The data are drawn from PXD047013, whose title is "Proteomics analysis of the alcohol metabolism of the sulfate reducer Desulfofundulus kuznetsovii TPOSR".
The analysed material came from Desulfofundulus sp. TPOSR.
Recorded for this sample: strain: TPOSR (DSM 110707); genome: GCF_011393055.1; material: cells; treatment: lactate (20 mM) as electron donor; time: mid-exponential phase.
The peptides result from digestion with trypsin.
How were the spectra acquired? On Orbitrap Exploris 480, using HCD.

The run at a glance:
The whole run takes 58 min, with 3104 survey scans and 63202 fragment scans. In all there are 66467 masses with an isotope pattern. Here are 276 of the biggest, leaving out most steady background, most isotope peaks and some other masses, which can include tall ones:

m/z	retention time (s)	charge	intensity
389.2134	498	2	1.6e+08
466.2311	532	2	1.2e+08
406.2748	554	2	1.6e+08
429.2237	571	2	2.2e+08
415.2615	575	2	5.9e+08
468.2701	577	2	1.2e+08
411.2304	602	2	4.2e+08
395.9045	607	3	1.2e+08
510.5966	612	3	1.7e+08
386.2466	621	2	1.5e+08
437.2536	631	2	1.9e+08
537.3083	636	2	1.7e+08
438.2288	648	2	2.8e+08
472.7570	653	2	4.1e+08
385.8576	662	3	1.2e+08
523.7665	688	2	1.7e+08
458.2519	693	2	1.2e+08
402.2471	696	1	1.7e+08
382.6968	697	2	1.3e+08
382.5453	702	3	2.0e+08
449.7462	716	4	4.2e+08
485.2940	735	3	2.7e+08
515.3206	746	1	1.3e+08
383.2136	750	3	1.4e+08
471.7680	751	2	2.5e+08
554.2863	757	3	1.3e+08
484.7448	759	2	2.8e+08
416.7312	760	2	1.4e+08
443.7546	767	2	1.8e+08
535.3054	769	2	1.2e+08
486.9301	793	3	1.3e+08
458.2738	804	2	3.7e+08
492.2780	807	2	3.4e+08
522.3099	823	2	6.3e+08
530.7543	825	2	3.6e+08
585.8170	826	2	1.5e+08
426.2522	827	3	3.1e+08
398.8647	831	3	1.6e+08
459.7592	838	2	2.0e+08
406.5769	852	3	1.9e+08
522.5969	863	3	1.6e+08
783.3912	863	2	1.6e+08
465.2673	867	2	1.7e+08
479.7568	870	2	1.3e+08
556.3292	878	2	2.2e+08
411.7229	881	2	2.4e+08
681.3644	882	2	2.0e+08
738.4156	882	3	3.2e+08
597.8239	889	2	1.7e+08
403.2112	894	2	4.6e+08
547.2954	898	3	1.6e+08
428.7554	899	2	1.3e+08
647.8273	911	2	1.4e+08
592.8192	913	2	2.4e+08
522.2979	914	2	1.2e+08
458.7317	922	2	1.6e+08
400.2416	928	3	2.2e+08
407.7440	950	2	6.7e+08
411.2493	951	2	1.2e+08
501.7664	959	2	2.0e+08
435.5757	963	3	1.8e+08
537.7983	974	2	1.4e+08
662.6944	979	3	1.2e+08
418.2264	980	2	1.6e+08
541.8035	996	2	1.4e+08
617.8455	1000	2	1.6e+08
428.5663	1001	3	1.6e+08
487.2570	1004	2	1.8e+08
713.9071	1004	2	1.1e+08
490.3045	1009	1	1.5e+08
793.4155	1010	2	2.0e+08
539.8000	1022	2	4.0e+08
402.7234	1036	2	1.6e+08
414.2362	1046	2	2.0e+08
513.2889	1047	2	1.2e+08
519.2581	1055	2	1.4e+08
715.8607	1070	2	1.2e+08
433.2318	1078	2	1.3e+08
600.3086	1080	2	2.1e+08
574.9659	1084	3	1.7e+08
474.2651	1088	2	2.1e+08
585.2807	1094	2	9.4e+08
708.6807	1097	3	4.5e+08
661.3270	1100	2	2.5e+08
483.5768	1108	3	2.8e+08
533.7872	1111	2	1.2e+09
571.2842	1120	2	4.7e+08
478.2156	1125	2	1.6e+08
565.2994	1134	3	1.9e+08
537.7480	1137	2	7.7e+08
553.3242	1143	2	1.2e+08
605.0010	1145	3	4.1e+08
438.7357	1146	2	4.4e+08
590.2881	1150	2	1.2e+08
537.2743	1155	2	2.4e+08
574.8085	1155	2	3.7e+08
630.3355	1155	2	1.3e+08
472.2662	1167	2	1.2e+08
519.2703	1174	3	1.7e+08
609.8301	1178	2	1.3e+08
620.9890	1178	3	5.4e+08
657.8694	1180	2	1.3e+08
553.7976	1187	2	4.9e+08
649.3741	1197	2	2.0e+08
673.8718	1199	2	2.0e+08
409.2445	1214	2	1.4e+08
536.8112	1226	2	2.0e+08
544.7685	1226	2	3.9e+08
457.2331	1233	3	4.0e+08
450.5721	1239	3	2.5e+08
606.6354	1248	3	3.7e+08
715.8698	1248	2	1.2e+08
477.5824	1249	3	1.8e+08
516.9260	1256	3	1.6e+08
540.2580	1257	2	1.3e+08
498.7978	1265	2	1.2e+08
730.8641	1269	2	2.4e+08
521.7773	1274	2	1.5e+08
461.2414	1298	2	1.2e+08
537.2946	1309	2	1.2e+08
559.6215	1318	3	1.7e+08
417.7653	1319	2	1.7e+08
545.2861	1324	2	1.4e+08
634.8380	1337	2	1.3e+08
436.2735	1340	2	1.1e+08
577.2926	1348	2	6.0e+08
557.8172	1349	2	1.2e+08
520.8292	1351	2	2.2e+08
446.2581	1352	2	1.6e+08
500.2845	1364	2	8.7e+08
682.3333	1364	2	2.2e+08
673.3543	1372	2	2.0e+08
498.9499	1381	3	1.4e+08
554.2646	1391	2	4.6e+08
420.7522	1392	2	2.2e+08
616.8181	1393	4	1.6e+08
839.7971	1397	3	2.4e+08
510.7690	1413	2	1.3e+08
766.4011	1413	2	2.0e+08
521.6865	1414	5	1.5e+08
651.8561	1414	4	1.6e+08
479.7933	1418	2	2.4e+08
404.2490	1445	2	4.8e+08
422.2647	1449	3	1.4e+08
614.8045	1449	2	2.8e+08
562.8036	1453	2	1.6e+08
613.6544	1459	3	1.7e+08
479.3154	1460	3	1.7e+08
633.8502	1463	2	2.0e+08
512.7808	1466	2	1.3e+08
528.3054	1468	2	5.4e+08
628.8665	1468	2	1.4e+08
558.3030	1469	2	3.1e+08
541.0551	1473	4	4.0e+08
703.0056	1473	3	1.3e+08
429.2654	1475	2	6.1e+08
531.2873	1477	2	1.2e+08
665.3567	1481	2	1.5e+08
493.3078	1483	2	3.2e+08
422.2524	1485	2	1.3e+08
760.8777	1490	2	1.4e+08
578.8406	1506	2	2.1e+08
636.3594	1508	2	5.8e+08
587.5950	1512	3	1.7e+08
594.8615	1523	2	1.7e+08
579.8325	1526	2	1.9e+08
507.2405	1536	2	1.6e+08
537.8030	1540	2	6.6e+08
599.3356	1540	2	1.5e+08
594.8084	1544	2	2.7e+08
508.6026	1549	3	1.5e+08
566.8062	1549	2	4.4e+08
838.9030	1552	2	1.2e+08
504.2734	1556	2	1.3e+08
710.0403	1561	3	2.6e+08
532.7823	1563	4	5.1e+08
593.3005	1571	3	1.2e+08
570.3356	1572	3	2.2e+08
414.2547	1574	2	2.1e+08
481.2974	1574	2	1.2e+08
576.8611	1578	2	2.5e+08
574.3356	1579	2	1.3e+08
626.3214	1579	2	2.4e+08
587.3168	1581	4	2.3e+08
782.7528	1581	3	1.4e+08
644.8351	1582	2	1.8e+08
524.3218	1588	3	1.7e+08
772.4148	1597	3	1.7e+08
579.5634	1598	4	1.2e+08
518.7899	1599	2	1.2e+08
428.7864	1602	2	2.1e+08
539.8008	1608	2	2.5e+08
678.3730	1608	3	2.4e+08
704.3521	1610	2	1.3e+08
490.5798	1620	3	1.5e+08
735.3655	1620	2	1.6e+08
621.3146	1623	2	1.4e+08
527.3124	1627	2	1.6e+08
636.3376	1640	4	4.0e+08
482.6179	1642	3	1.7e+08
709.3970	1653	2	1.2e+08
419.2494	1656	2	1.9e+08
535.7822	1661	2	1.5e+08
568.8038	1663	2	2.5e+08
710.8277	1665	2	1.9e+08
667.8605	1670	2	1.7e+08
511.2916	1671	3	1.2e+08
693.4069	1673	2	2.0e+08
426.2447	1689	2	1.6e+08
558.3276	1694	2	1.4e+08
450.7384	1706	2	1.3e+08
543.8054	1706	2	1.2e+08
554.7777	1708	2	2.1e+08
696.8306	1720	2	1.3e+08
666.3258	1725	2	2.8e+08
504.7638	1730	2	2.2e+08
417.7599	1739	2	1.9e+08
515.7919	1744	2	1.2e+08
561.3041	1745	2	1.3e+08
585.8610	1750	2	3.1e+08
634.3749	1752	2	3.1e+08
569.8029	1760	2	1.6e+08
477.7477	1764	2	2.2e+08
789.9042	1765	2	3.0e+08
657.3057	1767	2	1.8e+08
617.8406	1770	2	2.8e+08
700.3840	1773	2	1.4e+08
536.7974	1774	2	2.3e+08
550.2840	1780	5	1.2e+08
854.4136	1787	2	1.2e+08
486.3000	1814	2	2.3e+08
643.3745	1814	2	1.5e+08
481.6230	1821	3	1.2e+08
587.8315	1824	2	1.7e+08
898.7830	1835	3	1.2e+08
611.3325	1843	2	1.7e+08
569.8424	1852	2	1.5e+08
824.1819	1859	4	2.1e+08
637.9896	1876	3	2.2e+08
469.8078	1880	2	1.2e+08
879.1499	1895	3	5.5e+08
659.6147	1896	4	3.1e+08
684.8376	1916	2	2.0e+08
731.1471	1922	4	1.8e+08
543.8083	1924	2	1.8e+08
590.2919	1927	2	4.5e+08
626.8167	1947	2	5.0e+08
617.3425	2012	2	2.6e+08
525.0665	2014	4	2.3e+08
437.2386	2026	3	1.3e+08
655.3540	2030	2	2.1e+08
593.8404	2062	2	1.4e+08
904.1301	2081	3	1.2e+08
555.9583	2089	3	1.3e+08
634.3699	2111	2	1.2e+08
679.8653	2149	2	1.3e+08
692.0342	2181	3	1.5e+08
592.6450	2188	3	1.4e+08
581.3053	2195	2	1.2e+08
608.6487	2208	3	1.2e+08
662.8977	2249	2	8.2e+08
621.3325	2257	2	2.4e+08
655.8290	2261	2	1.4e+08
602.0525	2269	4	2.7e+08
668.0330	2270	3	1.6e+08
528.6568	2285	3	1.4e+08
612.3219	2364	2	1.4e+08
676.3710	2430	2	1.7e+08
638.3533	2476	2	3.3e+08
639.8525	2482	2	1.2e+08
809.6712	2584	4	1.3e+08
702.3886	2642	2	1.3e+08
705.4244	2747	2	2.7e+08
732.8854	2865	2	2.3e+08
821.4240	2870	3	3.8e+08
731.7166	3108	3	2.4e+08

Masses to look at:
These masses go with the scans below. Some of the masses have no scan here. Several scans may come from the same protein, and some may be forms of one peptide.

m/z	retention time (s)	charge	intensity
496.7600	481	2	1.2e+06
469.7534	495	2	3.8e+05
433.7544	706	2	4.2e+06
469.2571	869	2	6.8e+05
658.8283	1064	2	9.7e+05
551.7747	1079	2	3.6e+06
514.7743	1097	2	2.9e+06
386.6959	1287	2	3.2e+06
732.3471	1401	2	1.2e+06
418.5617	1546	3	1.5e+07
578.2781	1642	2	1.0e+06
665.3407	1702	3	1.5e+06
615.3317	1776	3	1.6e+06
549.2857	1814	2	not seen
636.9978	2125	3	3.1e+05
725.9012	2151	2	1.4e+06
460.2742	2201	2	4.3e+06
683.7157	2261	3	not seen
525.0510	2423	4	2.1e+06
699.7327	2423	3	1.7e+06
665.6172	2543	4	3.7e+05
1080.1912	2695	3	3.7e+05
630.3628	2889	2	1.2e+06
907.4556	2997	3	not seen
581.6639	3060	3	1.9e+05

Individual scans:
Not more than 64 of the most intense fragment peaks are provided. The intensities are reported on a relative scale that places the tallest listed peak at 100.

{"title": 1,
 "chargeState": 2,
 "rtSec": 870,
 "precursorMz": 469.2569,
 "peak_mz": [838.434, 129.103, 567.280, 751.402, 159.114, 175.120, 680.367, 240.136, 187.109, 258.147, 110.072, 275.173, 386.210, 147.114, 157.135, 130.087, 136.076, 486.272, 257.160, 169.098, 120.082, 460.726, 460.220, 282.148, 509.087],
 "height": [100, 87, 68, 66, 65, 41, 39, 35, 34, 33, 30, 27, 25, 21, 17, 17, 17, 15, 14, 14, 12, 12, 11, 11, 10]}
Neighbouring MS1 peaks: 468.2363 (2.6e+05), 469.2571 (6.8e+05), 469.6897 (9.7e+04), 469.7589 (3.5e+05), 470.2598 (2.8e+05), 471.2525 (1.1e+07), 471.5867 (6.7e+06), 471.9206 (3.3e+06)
Annotated peaks: [(147.114, "y1"), (275.173, "y2"), (567.280, "y4"), (680.367, "y5"), (751.402, "y6"), (838.434, "y7"), (187.109, "b2"), (258.147, "b3"), (129.103, "y1-H2O"), (130.087, "y1-NH3"), (257.160, "y2-H2O"), (386.210, "y3-H2O"), (169.098, "b2-H2O"), (240.136, "b3-H2O"), (159.114, "a2"), (136.076, "immonium Y")]
Best match: VSAIYEQK
Estimated probability: 99%
Alternatives: nothing close

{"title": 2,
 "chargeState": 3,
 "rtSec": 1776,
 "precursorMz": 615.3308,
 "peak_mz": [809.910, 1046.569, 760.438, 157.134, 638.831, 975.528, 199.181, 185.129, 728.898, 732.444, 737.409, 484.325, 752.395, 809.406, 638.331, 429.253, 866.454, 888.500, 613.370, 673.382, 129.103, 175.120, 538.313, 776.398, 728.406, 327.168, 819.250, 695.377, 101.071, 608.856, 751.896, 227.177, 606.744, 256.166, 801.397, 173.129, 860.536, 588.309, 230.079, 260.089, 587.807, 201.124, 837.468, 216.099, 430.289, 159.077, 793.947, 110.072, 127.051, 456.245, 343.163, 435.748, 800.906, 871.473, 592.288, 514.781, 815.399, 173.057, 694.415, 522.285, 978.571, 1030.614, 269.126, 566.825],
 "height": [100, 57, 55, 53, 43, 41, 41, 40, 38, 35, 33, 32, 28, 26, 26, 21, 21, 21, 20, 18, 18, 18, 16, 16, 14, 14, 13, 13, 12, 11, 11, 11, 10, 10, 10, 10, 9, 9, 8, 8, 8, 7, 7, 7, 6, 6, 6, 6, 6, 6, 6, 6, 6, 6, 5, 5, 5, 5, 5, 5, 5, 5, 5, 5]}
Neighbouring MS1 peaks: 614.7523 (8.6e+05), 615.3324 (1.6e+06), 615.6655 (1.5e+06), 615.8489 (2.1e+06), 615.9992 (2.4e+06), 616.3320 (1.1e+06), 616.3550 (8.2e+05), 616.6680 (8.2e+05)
Annotated peaks: [(175.120, "y1"), (430.289, "y3"), (429.253, "y8^2+"), (522.285, "y10^2+"), (587.807, "y11^2+"), (638.331, "y12^2+"), (751.896, "y14^2+"), (809.406, "y15^2+"), (227.177, "b2"), (456.245, "b4"), (199.181, "a2"), (588.309, "y11^2+ 13C")]
Best match: IIDNITMADAAIGDRVR
Estimated probability: 99%
Alternatives: nothing close

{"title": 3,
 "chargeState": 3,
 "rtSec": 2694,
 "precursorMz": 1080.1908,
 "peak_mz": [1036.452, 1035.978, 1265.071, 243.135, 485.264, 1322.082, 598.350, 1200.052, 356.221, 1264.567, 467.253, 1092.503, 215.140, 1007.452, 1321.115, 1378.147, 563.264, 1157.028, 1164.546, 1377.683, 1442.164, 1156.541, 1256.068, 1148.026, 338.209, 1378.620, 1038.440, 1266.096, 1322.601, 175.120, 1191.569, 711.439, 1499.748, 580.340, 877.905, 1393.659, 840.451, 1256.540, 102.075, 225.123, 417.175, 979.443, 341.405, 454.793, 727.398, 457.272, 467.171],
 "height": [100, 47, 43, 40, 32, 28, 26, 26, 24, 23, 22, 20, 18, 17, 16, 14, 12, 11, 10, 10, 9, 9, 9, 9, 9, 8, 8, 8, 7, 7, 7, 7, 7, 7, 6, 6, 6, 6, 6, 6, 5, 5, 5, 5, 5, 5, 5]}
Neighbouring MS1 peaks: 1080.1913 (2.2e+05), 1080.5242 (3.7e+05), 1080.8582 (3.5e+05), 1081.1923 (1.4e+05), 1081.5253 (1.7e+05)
Annotated peaks: [(175.120, "y1"), (563.264, "y5"), (1036.452, "y9"), (1164.546, "y10"), (1393.659, "y12"), (1007.452, "y18^2+"), (1035.978, "y19^2+"), (1092.503, "y20^2+"), (1156.541, "y21^2+"), (1200.052, "y22^2+"), (1264.567, "y23^2+"), (1321.115, "y24^2+"), (1377.683, "y25^2+"), (1442.164, "y26^2+"), (243.135, "b2"), (356.221, "b3"), (485.264, "b4"), (598.350, "b5"), (711.439, "b6"), (1148.026, "y21-NH3^2+"), (1256.068, "y23-NH3^2+"), (225.123, "b2-H2O"), (338.209, "b3-H2O"), (467.253, "b4-H2O"), (580.340, "b5-H2O"), (215.140, "a2"), (457.272, "a4"), (1265.071, "y23^2+ 13C")]
Best match: EIIELLESQLGGTEGFETQKPMNMGEAMR
Estimated probability: 99%
Alternatives: nothing close

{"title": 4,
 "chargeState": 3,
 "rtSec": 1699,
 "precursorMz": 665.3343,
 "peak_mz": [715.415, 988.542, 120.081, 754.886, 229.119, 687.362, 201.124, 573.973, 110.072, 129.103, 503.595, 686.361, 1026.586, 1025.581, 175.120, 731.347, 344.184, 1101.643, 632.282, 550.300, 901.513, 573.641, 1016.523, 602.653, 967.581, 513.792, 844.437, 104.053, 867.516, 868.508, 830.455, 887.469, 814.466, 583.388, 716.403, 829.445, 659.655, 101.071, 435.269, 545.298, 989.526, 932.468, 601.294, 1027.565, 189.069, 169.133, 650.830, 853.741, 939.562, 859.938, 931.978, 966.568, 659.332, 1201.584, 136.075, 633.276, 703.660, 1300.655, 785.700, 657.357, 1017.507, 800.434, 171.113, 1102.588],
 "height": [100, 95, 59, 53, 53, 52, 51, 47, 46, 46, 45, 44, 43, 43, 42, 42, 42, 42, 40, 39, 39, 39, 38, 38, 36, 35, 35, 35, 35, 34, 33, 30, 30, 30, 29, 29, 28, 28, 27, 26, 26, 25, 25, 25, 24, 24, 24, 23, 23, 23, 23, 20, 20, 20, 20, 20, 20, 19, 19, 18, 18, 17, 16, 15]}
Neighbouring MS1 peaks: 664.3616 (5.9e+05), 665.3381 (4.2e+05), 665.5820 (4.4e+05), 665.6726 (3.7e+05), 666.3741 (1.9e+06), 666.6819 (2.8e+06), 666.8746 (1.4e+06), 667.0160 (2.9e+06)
Annotated peaks: [(175.120, "y1"), (435.269, "y3"), (550.300, "y4"), (687.362, "y5"), (344.184, "y5^2+"), (800.434, "y6"), (887.469, "y7"), (1016.523, "y8"), (1201.584, "y10"), (601.294, "y10^2+"), (1300.655, "y11"), (650.830, "y11^2+"), (686.361, "y12^2+"), (754.886, "y13^2+"), (859.938, "y15^2+"), (931.978, "y17^2+"), (189.069, "b2"), (659.332, "p-H2O^3+"), (659.655, "p-NH3^3+"), (101.071, "immonium Q"), (104.053, "immonium M"), (110.072, "immonium H"), (120.081, "immonium F")]
Best match: MGSPIHAVGQESLHDFIR
Estimated probability: 90%
Alternatives: nothing close

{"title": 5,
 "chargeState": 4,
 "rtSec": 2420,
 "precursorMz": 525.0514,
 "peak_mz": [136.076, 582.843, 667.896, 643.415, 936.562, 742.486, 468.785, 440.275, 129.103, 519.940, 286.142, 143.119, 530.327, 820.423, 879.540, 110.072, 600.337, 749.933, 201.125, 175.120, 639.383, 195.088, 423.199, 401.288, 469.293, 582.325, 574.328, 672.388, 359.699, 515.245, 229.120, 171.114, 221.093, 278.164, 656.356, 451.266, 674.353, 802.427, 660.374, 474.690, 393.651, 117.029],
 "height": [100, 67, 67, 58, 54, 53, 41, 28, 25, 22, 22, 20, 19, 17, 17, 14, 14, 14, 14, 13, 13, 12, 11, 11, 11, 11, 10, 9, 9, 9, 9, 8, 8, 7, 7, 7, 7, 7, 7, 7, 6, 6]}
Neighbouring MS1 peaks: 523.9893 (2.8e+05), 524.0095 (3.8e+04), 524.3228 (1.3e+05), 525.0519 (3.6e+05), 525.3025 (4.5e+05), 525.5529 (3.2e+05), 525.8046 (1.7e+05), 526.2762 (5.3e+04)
Annotated peaks: [(175.120, "y1"), (401.288, "y3"), (530.327, "y4"), (643.415, "y5"), (742.486, "y6"), (879.540, "y7"), (440.275, "y7^2+"), (936.562, "y8"), (468.785, "y8^2+"), (582.843, "y10^2+"), (639.383, "y11^2+"), (667.896, "y12^2+"), (600.337, "b5"), (820.423, "b7"), (574.328, "y10-NH3^2+"), (582.325, "b5-H2O"), (143.119, "int(GI-CO)"), (171.114, "int(GI)"), (195.088, "int(GH)"), (201.125, "int(ID-CO)"), (221.093, "int(YG)"), (229.120, "int(ID)"), (286.142, "int(GID)"), (423.199, "int(DIGH)"), (110.072, "immonium H"), (136.076, "immonium Y")]
Best match: LKEQTYGIDIGHVLEIIR
Estimated probability: 99%
Alternatives: nothing close

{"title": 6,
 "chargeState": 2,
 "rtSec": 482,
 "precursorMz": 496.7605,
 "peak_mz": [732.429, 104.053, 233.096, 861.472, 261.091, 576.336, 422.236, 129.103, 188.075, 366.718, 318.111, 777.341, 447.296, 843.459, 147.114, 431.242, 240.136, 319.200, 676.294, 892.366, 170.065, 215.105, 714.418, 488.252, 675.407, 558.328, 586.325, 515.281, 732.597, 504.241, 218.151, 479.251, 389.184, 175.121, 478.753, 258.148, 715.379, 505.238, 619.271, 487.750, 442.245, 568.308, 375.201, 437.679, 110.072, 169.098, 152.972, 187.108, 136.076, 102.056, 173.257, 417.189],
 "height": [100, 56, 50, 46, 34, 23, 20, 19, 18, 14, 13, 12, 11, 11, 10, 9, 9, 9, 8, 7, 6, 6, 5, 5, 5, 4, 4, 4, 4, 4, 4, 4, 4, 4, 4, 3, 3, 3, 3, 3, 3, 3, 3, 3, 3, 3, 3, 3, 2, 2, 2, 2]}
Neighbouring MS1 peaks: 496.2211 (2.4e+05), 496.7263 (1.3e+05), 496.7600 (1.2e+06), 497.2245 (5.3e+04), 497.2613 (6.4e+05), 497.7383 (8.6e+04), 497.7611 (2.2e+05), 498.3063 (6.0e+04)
Annotated peaks: [(147.114, "y1"), (218.151, "y2"), (319.200, "y3"), (447.296, "y4"), (576.336, "y5"), (675.407, "y6"), (732.429, "y7"), (366.718, "y7^2+"), (861.472, "y8"), (431.242, "y8^2+"), (261.091, "b2"), (318.111, "b3"), (129.103, "y1-H2O"), (558.328, "y5-H2O"), (714.418, "y7-H2O"), (843.459, "y8-H2O"), (422.236, "y8-H2O^2+"), (233.096, "a2"), (487.750, "p-H2O^2+"), (488.252, "p-NH3^2+"), (240.136, "int(EK-H2O)"), (258.148, "int(EK)"), (102.056, "immonium E"), (104.053, "immonium M")]
Best match: MEGVEKTAK
Estimated probability: 99%
Alternatives: nothing close

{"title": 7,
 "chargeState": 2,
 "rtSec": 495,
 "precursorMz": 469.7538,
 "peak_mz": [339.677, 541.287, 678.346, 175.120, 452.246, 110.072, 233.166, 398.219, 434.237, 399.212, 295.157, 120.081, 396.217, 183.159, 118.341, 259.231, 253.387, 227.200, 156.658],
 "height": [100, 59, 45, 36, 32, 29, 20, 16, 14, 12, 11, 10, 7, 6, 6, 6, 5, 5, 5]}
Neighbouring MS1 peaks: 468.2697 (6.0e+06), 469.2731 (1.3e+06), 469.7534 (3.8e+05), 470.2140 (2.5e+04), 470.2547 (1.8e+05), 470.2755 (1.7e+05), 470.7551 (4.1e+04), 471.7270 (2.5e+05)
Annotated peaks: [(175.120, "y1"), (399.212, "y3"), (541.287, "y5"), (678.346, "y6"), (339.677, "y6^2+"), (396.217, "y7^2+"), (398.219, "b3"), (233.166, "a2"), (110.072, "immonium H"), (120.081, "immonium F")]
Best match: FIHAASHR
Estimated probability: 99%
Alternatives: nothing close

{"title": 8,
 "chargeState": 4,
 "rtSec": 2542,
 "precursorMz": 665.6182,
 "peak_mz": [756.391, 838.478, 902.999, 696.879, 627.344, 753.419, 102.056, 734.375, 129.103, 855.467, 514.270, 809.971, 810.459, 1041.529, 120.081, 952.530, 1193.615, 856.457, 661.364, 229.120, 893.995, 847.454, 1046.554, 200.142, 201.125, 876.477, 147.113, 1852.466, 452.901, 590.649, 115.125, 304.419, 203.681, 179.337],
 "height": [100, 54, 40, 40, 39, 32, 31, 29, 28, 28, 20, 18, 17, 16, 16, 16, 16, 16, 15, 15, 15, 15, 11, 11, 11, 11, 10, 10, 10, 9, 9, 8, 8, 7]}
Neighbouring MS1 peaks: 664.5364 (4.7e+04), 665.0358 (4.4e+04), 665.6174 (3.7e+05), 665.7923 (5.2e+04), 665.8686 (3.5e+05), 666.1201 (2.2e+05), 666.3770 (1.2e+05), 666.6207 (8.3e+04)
Annotated peaks: [(147.113, "y1"), (734.375, "y6"), (847.454, "y7"), (1046.554, "y9"), (1193.615, "y10"), (661.364, "y11^2+"), (696.879, "y12^2+"), (753.419, "y13^2+"), (809.971, "y14^2+"), (838.478, "y15^2+"), (902.999, "y16^2+"), (952.530, "y17^2+"), (514.270, "b4"), (627.344, "b5"), (756.391, "b6"), (855.467, "b7"), (1041.529, "b9"), (129.103, "y1-H2O"), (893.995, "y16-H2O^2+"), (200.142, "int(AK)"), (201.125, "int(LS)"), (229.120, "int(LD)"), (102.056, "immonium E"), (120.081, "immonium F")]
Best match: RLDELEVEGLLAKFQALSEENKK
Estimated probability: 99%
Alternatives: nothing close

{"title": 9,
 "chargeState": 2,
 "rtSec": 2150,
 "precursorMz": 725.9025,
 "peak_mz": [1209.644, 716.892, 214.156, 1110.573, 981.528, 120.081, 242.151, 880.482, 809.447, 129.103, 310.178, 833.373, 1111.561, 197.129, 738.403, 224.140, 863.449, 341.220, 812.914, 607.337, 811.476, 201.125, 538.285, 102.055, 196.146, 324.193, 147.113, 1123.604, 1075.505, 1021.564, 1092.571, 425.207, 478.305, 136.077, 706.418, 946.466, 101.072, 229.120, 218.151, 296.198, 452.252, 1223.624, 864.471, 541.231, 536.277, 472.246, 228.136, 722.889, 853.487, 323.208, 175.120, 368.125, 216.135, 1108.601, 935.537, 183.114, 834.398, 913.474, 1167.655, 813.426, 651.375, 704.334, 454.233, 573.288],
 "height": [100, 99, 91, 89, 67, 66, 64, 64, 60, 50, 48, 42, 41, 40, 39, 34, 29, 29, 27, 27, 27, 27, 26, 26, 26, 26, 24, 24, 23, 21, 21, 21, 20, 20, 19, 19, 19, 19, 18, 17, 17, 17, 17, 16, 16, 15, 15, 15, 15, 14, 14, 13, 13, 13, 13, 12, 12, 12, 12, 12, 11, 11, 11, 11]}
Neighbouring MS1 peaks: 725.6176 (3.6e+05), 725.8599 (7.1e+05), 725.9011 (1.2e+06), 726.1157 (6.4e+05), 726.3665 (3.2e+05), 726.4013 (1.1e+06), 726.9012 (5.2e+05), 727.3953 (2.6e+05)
Annotated peaks: [(147.113, "y1"), (310.178, "y2"), (425.207, "y3"), (538.285, "y4"), (651.375, "y5"), (738.403, "y6"), (809.447, "y7"), (880.482, "y8"), (981.528, "y9"), (1110.573, "y10"), (1209.644, "y11"), (242.151, "b2"), (341.220, "b3"), (129.103, "y1-H2O"), (863.449, "y8-NH3"), (1092.571, "y10-H2O"), (224.140, "b2-H2O"), (323.208, "b3-H2O"), (324.193, "b3-NH3"), (452.252, "b4-H2O"), (1123.604, "b11-H2O"), (101.072, "a1"), (214.156, "a2"), (716.892, "p-H2O^2+"), (183.114, "int(SL-H2O)"), (201.125, "int(SL)"), (229.120, "int(VE)"), (102.055, "immonium E"), (136.077, "immonium Y")]
Best match: QLVETAASLLDYK
Estimated probability: 90%
Alternatives: nothing close

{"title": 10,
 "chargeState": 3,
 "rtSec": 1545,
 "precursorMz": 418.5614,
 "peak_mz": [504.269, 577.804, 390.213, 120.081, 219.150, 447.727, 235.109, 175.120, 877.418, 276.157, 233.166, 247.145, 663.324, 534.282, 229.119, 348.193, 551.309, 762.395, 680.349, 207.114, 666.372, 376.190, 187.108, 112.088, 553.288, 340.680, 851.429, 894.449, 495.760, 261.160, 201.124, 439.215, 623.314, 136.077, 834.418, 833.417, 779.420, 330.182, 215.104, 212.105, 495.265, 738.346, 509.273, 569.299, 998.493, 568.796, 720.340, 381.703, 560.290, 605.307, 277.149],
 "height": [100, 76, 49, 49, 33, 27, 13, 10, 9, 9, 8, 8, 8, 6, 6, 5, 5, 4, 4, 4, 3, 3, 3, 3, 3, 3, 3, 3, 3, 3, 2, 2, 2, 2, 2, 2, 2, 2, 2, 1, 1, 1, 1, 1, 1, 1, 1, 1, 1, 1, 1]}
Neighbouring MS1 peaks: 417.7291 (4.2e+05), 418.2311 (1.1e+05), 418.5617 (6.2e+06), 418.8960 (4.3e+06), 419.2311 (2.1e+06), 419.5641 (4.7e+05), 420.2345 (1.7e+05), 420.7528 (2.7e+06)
Annotated peaks: [(175.120, "y1"), (551.309, "y4"), (276.157, "y4^2+"), (680.349, "y5"), (340.680, "y5^2+"), (779.420, "y6"), (390.213, "y6^2+"), (894.449, "y7"), (447.727, "y7^2+"), (504.269, "y8^2+"), (577.804, "y9^2+"), (247.145, "b2"), (534.282, "y4-NH3"), (663.324, "y5-NH3"), (762.395, "y6-NH3"), (381.703, "y6-NH3^2+"), (877.418, "y7-NH3"), (439.215, "y7-NH3^2+"), (495.265, "y8-H2O^2+"), (495.760, "y8-NH3^2+"), (568.796, "y9-H2O^2+"), (219.150, "a2"), (187.108, "int(DV-CO)"), (201.124, "int(LD-CO)"), (215.104, "int(DV)"), (229.119, "int(LD)"), (233.166, "int(FL-CO)"), (261.160, "int(FL)"), (376.190, "int(FLD)"), (112.088, "immonium R-NH3"), (120.081, "immonium F"), (136.077, "immonium Y"), (569.299, "y9-H2O^2+ 13C")]
Best match: VFLDVEGYRR
Estimated probability: 99%
Alternatives: nothing close

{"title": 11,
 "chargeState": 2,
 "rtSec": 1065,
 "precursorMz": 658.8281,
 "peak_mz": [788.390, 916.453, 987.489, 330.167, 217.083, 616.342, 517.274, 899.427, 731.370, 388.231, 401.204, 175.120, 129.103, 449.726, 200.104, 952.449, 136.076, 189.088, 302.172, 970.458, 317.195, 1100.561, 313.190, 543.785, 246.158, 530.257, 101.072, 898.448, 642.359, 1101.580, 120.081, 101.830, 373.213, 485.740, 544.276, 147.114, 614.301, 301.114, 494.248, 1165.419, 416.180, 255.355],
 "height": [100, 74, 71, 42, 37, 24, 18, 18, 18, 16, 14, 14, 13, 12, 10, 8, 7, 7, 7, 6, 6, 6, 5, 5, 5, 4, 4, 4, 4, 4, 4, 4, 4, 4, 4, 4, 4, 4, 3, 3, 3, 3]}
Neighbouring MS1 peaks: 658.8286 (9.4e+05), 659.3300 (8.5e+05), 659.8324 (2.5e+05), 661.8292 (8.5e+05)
Annotated peaks: [(175.120, "y1"), (246.158, "y2"), (317.195, "y3"), (388.231, "y4"), (517.274, "y5"), (616.342, "y6"), (731.370, "y7"), (788.390, "y8"), (916.453, "y9"), (987.489, "y10"), (494.248, "y10^2+"), (217.083, "b2"), (330.167, "b3"), (401.204, "b4"), (898.448, "y9-H2O"), (899.427, "y9-NH3"), (449.726, "y9-H2O^2+"), (970.458, "y10-NH3"), (485.740, "y10-NH3^2+"), (189.088, "a2"), (302.172, "a3"), (373.213, "a4"), (200.104, "int(AQ)"), (301.114, "int(QGD)"), (313.190, "int(IAQ)"), (101.072, "immonium Q")]
Best match: TDIAQGDVEAAAR
Estimated probability: 99%
Alternatives: nothing close

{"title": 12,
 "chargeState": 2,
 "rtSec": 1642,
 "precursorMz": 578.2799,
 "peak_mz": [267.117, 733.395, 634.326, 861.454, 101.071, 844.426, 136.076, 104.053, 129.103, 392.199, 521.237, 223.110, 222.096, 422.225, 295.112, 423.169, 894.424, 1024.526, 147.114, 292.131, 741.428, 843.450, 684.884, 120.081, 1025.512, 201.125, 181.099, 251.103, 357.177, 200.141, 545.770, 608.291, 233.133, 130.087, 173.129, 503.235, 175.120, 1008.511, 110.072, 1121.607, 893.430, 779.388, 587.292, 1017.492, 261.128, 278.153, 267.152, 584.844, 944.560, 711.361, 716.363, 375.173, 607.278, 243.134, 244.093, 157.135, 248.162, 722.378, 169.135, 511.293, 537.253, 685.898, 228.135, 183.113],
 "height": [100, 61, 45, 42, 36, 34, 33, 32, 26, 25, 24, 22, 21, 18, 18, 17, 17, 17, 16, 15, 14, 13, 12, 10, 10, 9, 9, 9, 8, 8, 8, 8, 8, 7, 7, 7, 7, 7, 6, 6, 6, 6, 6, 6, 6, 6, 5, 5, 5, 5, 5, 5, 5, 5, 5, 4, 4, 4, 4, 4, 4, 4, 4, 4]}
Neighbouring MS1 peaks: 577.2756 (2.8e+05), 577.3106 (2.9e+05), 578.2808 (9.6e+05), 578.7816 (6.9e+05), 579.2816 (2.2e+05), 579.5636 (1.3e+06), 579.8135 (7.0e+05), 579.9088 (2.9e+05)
Annotated peaks: [(147.114, "y1"), (278.153, "y2"), (392.199, "y3"), (521.237, "y4"), (634.326, "y5"), (733.395, "y6"), (861.454, "y7"), (1024.526, "y8"), (295.112, "b2"), (423.169, "b3"), (129.103, "y1-H2O"), (130.087, "y1-NH3"), (375.173, "y3-NH3"), (503.235, "y4-H2O"), (716.363, "y6-NH3"), (843.450, "y7-H2O"), (844.426, "y7-NH3"), (422.225, "y7-H2O^2+"), (267.117, "a2"), (200.141, "int(QV-CO)"), (228.135, "int(QV)"), (243.134, "int(LE)"), (244.093, "int(EN)"), (292.131, "int(YQ)"), (357.177, "int(LEN)"), (101.071, "immonium Q"), (104.053, "immonium M"), (136.076, "immonium Y")]
Best match: MYQVLENMK
Estimated probability: 90%
Alternatives: nothing close

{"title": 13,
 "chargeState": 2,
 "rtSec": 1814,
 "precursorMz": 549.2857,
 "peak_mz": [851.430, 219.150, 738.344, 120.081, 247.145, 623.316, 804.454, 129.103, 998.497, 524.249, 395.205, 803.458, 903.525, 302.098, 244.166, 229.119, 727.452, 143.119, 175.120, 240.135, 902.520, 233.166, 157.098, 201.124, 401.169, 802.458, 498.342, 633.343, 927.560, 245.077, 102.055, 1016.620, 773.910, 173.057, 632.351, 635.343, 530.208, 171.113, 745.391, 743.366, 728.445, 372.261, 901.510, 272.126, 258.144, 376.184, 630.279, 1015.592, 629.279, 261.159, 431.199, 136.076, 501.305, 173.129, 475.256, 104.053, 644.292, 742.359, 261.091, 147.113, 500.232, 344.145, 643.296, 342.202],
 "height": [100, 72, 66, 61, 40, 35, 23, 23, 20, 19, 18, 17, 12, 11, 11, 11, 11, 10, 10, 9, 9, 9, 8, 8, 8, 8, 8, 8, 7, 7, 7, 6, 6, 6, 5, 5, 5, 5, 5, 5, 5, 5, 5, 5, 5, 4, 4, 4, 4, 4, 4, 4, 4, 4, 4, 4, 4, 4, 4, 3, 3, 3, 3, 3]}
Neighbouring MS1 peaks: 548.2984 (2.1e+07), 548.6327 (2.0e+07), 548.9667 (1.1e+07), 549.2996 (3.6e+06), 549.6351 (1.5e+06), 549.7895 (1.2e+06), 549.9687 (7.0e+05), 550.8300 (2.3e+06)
Relative to scan 10, the neutral mass is about 156.11 Da lighter. Shared peaks include that scan's b2 and y1. Shifted by that mass: scan 10's y4 to 395.205 (y3 here), y5 to 524.249 (y4 here), y6 to 623.316 (y5 here), y7 to 738.344 (y6 here).
Annotated peaks: [(175.120, "y1"), (395.205, "y3"), (524.249, "y4"), (623.316, "y5"), (738.344, "y6"), (851.430, "y7"), (998.497, "y8"), (247.145, "b2"), (475.256, "b4"), (219.150, "a2"), (201.124, "int(LD-CO)"), (229.119, "int(LD)"), (233.166, "int(FL-CO)"), (261.159, "int(FL)"), (344.145, "int(DVE)"), (401.169, "int(DVEG)"), (102.055, "immonium E"), (120.081, "immonium F"), (136.076, "immonium Y")]
Best match: VFLDVEGYR
Estimated probability: 99%
Alternatives: nothing close

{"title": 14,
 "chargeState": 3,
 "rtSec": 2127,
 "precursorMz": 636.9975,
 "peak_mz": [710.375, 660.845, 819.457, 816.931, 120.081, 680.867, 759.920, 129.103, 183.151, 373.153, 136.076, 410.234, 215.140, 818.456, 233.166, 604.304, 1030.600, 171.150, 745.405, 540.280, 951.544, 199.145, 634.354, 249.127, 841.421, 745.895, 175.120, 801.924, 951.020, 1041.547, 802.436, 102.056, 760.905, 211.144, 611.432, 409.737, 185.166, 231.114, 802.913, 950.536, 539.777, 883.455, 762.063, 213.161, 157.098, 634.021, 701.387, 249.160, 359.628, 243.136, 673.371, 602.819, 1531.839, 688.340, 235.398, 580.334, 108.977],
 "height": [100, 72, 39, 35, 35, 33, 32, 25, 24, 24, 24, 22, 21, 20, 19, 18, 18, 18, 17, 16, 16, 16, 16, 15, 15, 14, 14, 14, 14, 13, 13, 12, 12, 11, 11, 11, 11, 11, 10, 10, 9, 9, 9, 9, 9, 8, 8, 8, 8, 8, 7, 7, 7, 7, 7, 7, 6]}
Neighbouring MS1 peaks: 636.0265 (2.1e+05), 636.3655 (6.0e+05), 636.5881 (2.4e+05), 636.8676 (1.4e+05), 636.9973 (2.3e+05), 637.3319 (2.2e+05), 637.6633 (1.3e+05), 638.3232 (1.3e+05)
Annotated peaks: [(175.120, "y1"), (688.340, "y6"), (539.777, "y9^2+"), (604.304, "y10^2+"), (660.845, "y11^2+"), (710.375, "y12^2+"), (759.920, "y13^2+"), (816.931, "y14^2+"), (373.153, "b3-H2O"), (102.056, "a1"), (249.127, "a2"), (120.081, "immonium F")]
Best match: EFNVVIESFRPGVMER
Estimated probability: 99%
Alternatives: nothing close

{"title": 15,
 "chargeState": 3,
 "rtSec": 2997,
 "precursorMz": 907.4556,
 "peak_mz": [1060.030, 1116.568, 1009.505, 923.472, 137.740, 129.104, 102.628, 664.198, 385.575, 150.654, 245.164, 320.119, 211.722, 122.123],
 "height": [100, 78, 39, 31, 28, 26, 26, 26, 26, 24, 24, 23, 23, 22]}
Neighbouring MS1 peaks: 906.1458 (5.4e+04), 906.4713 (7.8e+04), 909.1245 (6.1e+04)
Annotated peaks: [(1009.505, "y17^2+"), (1060.030, "y18^2+"), (1116.568, "y19^2+")]
Best match: HVHDITEVKRTASDIENMVQNNK[+42.0106]
Estimated probability: 30%
Alternatives: HVHDITEVK[+42.0106]RTASDIENMVQNNK (confidence 25%)
Localization is not certain.

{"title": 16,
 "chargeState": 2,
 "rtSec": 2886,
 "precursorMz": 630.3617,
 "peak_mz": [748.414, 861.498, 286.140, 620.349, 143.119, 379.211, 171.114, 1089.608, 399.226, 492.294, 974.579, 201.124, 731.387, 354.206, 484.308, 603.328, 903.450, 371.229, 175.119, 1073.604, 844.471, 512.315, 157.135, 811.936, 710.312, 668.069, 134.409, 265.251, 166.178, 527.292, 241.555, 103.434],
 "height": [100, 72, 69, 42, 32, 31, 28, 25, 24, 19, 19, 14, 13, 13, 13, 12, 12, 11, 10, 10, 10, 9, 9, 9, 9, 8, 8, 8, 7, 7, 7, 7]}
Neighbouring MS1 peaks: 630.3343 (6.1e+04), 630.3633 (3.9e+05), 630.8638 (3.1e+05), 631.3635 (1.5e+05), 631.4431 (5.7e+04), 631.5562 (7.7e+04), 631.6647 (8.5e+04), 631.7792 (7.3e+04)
Annotated peaks: [(175.119, "y1"), (379.211, "y3"), (492.294, "y4"), (620.349, "y5"), (748.414, "y6"), (861.498, "y7"), (974.579, "y8"), (1089.608, "y9"), (171.114, "b2"), (286.140, "b3"), (399.226, "b4"), (512.315, "b5"), (603.328, "y5-NH3"), (731.387, "y6-NH3"), (844.471, "y7-NH3"), (143.119, "a2"), (371.229, "a4")]
Best match: GLDLLQQLGFR
Estimated probability: 99%
Alternatives: nothing close

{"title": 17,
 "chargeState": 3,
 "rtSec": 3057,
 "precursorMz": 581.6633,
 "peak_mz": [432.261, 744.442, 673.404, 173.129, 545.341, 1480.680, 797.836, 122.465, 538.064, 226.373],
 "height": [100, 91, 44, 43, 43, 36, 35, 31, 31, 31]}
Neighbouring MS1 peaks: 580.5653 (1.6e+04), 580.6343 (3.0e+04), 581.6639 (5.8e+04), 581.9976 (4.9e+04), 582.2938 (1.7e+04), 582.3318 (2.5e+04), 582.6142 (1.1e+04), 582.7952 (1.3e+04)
Annotated peaks: [(432.261, "y4"), (545.341, "y5"), (673.404, "y6"), (744.442, "y7"), (173.129, "a2")]
Best match: TVDEAVSLALAQLGISR
Estimated probability: 90%
Alternatives: nothing close

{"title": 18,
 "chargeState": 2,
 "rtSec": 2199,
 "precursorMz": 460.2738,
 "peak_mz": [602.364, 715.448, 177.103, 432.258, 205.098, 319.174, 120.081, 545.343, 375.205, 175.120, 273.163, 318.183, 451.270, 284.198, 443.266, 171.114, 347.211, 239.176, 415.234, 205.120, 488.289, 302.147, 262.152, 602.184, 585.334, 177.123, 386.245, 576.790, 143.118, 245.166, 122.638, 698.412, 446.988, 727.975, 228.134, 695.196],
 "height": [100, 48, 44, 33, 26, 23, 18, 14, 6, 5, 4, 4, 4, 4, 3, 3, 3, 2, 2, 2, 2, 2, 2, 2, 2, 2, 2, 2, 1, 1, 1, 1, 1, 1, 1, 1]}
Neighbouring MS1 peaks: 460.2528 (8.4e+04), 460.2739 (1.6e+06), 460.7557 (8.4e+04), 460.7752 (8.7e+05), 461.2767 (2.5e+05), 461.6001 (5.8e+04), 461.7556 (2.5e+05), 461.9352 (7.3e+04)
Annotated peaks: [(175.120, "y1"), (262.152, "y2"), (319.174, "y3"), (432.258, "y4"), (545.343, "y5"), (602.364, "y6"), (715.448, "y7"), (205.098, "b2"), (318.183, "b3"), (375.205, "b4"), (488.289, "b5"), (302.147, "y3-NH3"), (415.234, "y4-NH3"), (585.334, "y6-NH3"), (177.103, "a2"), (347.211, "a4"), (451.270, "p-H2O^2+"), (143.118, "int(LG-CO)"), (171.114, "int(LG)"), (284.198, "int(LGL)"), (120.081, "immonium F")]
Best match: GFLGLLGSR
Estimated probability: 99%
Alternatives: nothing close

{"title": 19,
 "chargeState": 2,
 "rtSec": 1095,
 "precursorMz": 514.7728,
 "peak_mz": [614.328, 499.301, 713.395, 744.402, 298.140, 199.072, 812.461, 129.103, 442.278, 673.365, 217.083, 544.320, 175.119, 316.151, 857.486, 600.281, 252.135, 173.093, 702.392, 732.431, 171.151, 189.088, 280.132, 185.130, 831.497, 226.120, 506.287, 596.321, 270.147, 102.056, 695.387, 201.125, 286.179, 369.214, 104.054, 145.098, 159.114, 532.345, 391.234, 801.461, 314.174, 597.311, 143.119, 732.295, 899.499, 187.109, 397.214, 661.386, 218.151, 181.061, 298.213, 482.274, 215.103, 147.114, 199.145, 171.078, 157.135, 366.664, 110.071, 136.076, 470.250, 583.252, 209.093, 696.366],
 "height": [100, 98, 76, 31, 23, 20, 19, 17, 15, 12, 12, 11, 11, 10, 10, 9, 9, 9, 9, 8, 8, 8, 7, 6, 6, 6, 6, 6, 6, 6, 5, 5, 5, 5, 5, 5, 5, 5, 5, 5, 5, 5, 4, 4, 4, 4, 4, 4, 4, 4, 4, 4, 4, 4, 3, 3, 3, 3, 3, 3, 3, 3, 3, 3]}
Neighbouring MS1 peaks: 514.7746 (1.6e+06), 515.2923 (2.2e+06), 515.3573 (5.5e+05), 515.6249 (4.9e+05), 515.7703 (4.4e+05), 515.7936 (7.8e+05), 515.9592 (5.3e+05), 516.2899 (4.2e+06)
Annotated peaks: [(175.119, "y1"), (442.278, "y4"), (499.301, "y5"), (614.328, "y6"), (713.395, "y7"), (812.461, "y8"), (899.499, "y9"), (217.083, "b2"), (316.151, "b3"), (482.274, "y5-NH3"), (596.321, "y6-H2O"), (695.387, "y7-H2O"), (696.366, "y7-NH3"), (199.072, "b2-H2O"), (298.140, "b3-H2O"), (397.214, "b4-H2O"), (102.056, "a1"), (189.088, "a2"), (159.114, "int(SV-CO)"), (171.151, "int(VV-CO)"), (187.109, "int(SV)"), (199.145, "int(VV)"), (215.103, "int(VD)"), (286.179, "int(SVV)"), (314.174, "int(VVD)")]
Best match: ESVVDGPGLR
Estimated probability: 99%
Alternatives: nothing close

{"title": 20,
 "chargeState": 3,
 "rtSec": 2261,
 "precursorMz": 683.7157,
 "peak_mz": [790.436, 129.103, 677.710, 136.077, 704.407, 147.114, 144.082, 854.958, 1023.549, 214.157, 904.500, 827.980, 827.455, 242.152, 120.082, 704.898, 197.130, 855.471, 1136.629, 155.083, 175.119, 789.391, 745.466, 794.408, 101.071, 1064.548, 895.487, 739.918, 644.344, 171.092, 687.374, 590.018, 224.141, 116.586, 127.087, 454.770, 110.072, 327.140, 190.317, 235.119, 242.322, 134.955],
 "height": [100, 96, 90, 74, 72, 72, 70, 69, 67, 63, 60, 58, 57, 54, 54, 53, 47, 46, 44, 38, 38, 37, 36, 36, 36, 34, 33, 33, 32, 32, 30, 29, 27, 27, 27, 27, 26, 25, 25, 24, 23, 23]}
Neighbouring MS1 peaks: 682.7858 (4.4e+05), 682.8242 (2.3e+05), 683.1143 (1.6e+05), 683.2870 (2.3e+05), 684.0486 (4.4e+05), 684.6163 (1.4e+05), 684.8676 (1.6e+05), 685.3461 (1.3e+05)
Against scan 9, this peptide measures about 598.33 Da heavier. Shared peaks include scan 9's b2 and y1. Shifted by that mass: that scan's y3 to 1023.549 (y9 here), y4 to 1136.629 (y10 here).
Annotated peaks: [(147.114, "y1"), (745.466, "y7"), (454.770, "y8^2+"), (1023.549, "y9"), (1136.629, "y10"), (704.407, "y13^2+"), (739.918, "y14^2+"), (790.436, "y15^2+"), (854.958, "y16^2+"), (904.500, "y17^2+"), (242.152, "b2"), (129.103, "y1-H2O"), (224.141, "b2-H2O"), (895.487, "b9-H2O"), (101.071, "a1"), (214.157, "a2"), (677.710, "p-H2O^3+"), (136.077, "immonium Y")]
Best match: QLVETAASLLDYKLSQAAK
Estimated probability: 99%
Alternatives: nothing close

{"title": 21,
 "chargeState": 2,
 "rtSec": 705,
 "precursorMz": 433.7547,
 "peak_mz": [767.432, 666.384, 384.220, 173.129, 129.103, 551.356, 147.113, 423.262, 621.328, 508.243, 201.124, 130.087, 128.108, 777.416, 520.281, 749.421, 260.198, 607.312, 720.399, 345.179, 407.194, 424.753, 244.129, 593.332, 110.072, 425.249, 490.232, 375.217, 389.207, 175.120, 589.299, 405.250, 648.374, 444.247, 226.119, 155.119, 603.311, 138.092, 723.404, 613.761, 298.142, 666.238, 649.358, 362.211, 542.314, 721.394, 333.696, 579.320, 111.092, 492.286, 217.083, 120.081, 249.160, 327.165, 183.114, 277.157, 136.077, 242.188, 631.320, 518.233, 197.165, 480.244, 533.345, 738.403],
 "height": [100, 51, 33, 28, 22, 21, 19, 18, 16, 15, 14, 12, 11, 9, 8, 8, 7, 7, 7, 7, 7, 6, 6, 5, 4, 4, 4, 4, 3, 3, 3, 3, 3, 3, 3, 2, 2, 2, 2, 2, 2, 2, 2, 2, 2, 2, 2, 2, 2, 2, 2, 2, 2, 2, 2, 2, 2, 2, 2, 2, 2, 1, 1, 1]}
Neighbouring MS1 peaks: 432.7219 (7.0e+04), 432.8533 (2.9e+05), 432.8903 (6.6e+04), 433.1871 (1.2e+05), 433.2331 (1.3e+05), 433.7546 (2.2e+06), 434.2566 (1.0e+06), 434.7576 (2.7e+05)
Annotated peaks: none
Best match: none found

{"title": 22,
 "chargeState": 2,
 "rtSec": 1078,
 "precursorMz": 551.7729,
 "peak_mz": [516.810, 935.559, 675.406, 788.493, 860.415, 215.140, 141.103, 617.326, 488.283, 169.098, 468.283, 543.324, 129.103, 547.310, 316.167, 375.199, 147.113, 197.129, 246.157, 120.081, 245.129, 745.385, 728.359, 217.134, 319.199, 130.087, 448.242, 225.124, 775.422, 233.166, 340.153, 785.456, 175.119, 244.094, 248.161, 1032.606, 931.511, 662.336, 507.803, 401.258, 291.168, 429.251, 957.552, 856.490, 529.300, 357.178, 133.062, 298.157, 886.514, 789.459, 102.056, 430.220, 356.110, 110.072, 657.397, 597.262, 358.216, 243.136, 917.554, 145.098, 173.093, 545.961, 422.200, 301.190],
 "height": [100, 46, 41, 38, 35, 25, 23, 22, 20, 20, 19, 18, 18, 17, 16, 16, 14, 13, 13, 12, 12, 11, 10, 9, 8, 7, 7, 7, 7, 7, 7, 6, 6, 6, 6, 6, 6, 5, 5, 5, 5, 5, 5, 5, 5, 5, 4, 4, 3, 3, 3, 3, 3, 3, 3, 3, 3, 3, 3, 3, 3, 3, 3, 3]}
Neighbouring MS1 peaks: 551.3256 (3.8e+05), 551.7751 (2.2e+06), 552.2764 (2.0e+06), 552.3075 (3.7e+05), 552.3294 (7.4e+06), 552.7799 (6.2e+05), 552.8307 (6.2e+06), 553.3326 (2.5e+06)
Annotated peaks: [(175.119, "y1"), (246.157, "y2"), (375.199, "y3"), (488.283, "y4"), (617.326, "y5"), (745.385, "y6"), (860.415, "y7"), (243.136, "b2"), (422.200, "y7-NH3^2+"), (225.124, "b2-H2O"), (340.153, "b3-H2O"), (102.056, "a1"), (215.140, "a2"), (357.178, "int(LDQ)")]
Best match: ELDQEIEAR
Estimated probability: 99%
Alternatives: nothing close
Looks chimeric with: APFIKVEATK/2 at m/z 552.33, with y1 147.113, b2 169.098, y2 248.161, b3 316.167, y3 319.199, b4 429.251, y4 448.242, y5 547.310, y6 675.406, b7 785.456, y7 788.493, b8 856.490, y8 935.559, y9 1032.606

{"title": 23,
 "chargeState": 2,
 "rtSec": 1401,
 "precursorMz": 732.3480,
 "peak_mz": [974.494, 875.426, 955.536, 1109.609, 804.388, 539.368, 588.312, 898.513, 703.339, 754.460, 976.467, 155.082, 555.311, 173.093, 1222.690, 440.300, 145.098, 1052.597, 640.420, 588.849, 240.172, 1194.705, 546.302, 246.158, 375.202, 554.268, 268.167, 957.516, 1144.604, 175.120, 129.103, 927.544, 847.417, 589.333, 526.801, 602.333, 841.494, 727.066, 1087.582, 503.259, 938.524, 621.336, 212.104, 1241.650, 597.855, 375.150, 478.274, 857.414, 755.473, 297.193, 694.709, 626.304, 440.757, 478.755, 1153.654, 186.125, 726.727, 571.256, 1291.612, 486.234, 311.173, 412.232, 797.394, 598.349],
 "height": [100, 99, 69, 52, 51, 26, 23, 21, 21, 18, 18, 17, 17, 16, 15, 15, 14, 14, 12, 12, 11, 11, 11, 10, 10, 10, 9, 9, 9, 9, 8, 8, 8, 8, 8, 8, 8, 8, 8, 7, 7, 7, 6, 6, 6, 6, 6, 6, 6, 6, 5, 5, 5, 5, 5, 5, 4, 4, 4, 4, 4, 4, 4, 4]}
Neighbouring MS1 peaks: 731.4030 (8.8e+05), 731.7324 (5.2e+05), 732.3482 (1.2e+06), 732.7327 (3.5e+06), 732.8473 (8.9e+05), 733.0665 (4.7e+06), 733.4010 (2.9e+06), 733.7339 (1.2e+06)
Annotated peaks: [(375.202, "y3"), (503.259, "y4"), (602.333, "y5"), (847.417, "y7"), (976.467, "y8"), (1291.612, "y11"), (173.093, "b2"), (375.150, "b4"), (129.103, "y1-H2O"), (486.234, "y4-NH3"), (155.082, "b2-H2O"), (145.098, "a2")]
Best match: TASDIENMVQNNK
Estimated probability: 90%
Alternatives: nothing close
Looks chimeric with: RVAIVTNSGGPGIVATDNVEAR/3 at m/z 732.73, with y1 175.120, y2 246.158, b4 440.300, b5 539.368, y5 588.312, b6 640.420, y6 703.339, b7 754.460, y7 804.388, b8 841.494, y8 875.426, b9 898.513, b10 955.536, y9 974.494, b11 1052.597, y10 1087.582, b12 1109.609, y11 1144.604

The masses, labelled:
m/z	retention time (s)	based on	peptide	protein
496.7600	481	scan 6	MEGVEKTAK	khpB
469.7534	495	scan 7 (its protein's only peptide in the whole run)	FIHAASHR	AAA domain-containing protein (A0A6N7ILF7) (rests on one peptide)
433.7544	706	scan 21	unknown	-
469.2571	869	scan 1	VSAIYEQK	Uncharacterized protein (A0A1M6LMI8)
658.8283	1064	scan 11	TDIAQGDVEAAAR	Uncharacterized protein (A0A1M6LMI8)
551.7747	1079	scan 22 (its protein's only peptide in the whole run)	ELDQEIEAR	Universal stress protein (A0A6N7IRS8) (rests on one peptide)
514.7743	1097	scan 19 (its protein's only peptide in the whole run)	ESVVDGPGLR	nrdG (rests on one peptide)
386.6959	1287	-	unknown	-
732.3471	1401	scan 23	TASDIENMVQNNK	Uncharacterized protein (A0A1M6LMI8)
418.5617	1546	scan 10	VFLDVEGYRR	khpB
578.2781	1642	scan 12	MYQVLENMK	Crotonobetainyl-CoA:carnitine CoA-transferase CaiB (A0A1M6BBY9)
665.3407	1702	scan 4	MGSPIHAVGQESLHDFIR	Uncharacterized protein (A0A1M6LMI8)
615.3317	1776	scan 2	IIDNITMADAAIGDRVR	Uncharacterized protein (A0A1M6LMI8)
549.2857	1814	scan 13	VFLDVEGYR	khpB
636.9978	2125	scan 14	EFNVVIESFRPGVMER	Crotonobetainyl-CoA:carnitine CoA-transferase CaiB (A0A1M6BBY9)
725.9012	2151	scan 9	QLVETAASLLDYK	dnaG
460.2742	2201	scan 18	GFLGLLGSR	khpB
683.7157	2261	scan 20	QLVETAASLLDYKLSQAAK	dnaG
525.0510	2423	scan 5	LKEQTYGIDIGHVLEIIR	CheW protein (A0A1M6K151)
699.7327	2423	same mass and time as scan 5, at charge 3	LKEQTYGIDIGHVLEIIR	CheW protein (A0A1M6K151)
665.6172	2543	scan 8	RLDELEVEGLLAKFQALSEENKK	Uncharacterized protein (A0A1M6LMI8)
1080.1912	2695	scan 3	EIIELLESQLGGTEGFETQKPMNMGEAMR	Uncharacterized protein (A0A1M6LMI8)
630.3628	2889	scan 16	GLDLLQQLGFR	dnaG
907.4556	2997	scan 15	HVHDITEVKRTASDIENMVQNNK[+42.0106] (only a guess)	Uncharacterized protein (A0A1M6LMI8), if the peptide is right
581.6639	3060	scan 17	TVDEAVSLALAQLGISR	khpB

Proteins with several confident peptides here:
- Scans 1, 2, 3, 4, 8, 11 and 23: 7 peptides of Uncharacterized protein (SAMN02745219_03191, A0A1M6LMI8, Desulfofundulus thermosubterraneus). These scans cover residues 116-132, 230-255, 870-898, 1159-1171, 1202-1214 and 1397-1419 of its 1442 residues. Scan 15 may belong here too.
- Scans 6, 10, 13, 17 and 18: 5 peptides of RNA-binding protein KhpB (khpB, A0A1M6D2K9, Desulfofundulus thermosubterraneus). These scans cover residues 1-26, 40-48 and 131-140 of its 206 residues.
- Scans 9, 16 and 20: 3 peptides of DNA primase (dnaG, A0A1M6A5H1, Desulfofundulus thermosubterraneus). These scans cover residues 321-331 and 357-375 of its 603 residues.
- Scans 12 and 14: 2 peptides of Crotonobetainyl-CoA:carnitine CoA-transferase CaiB (SAMN02745219_00381, A0A1M6BBY9, Desulfofundulus thermosubterraneus). These scans cover residues 1-9 and 88-103 of its 388 residues.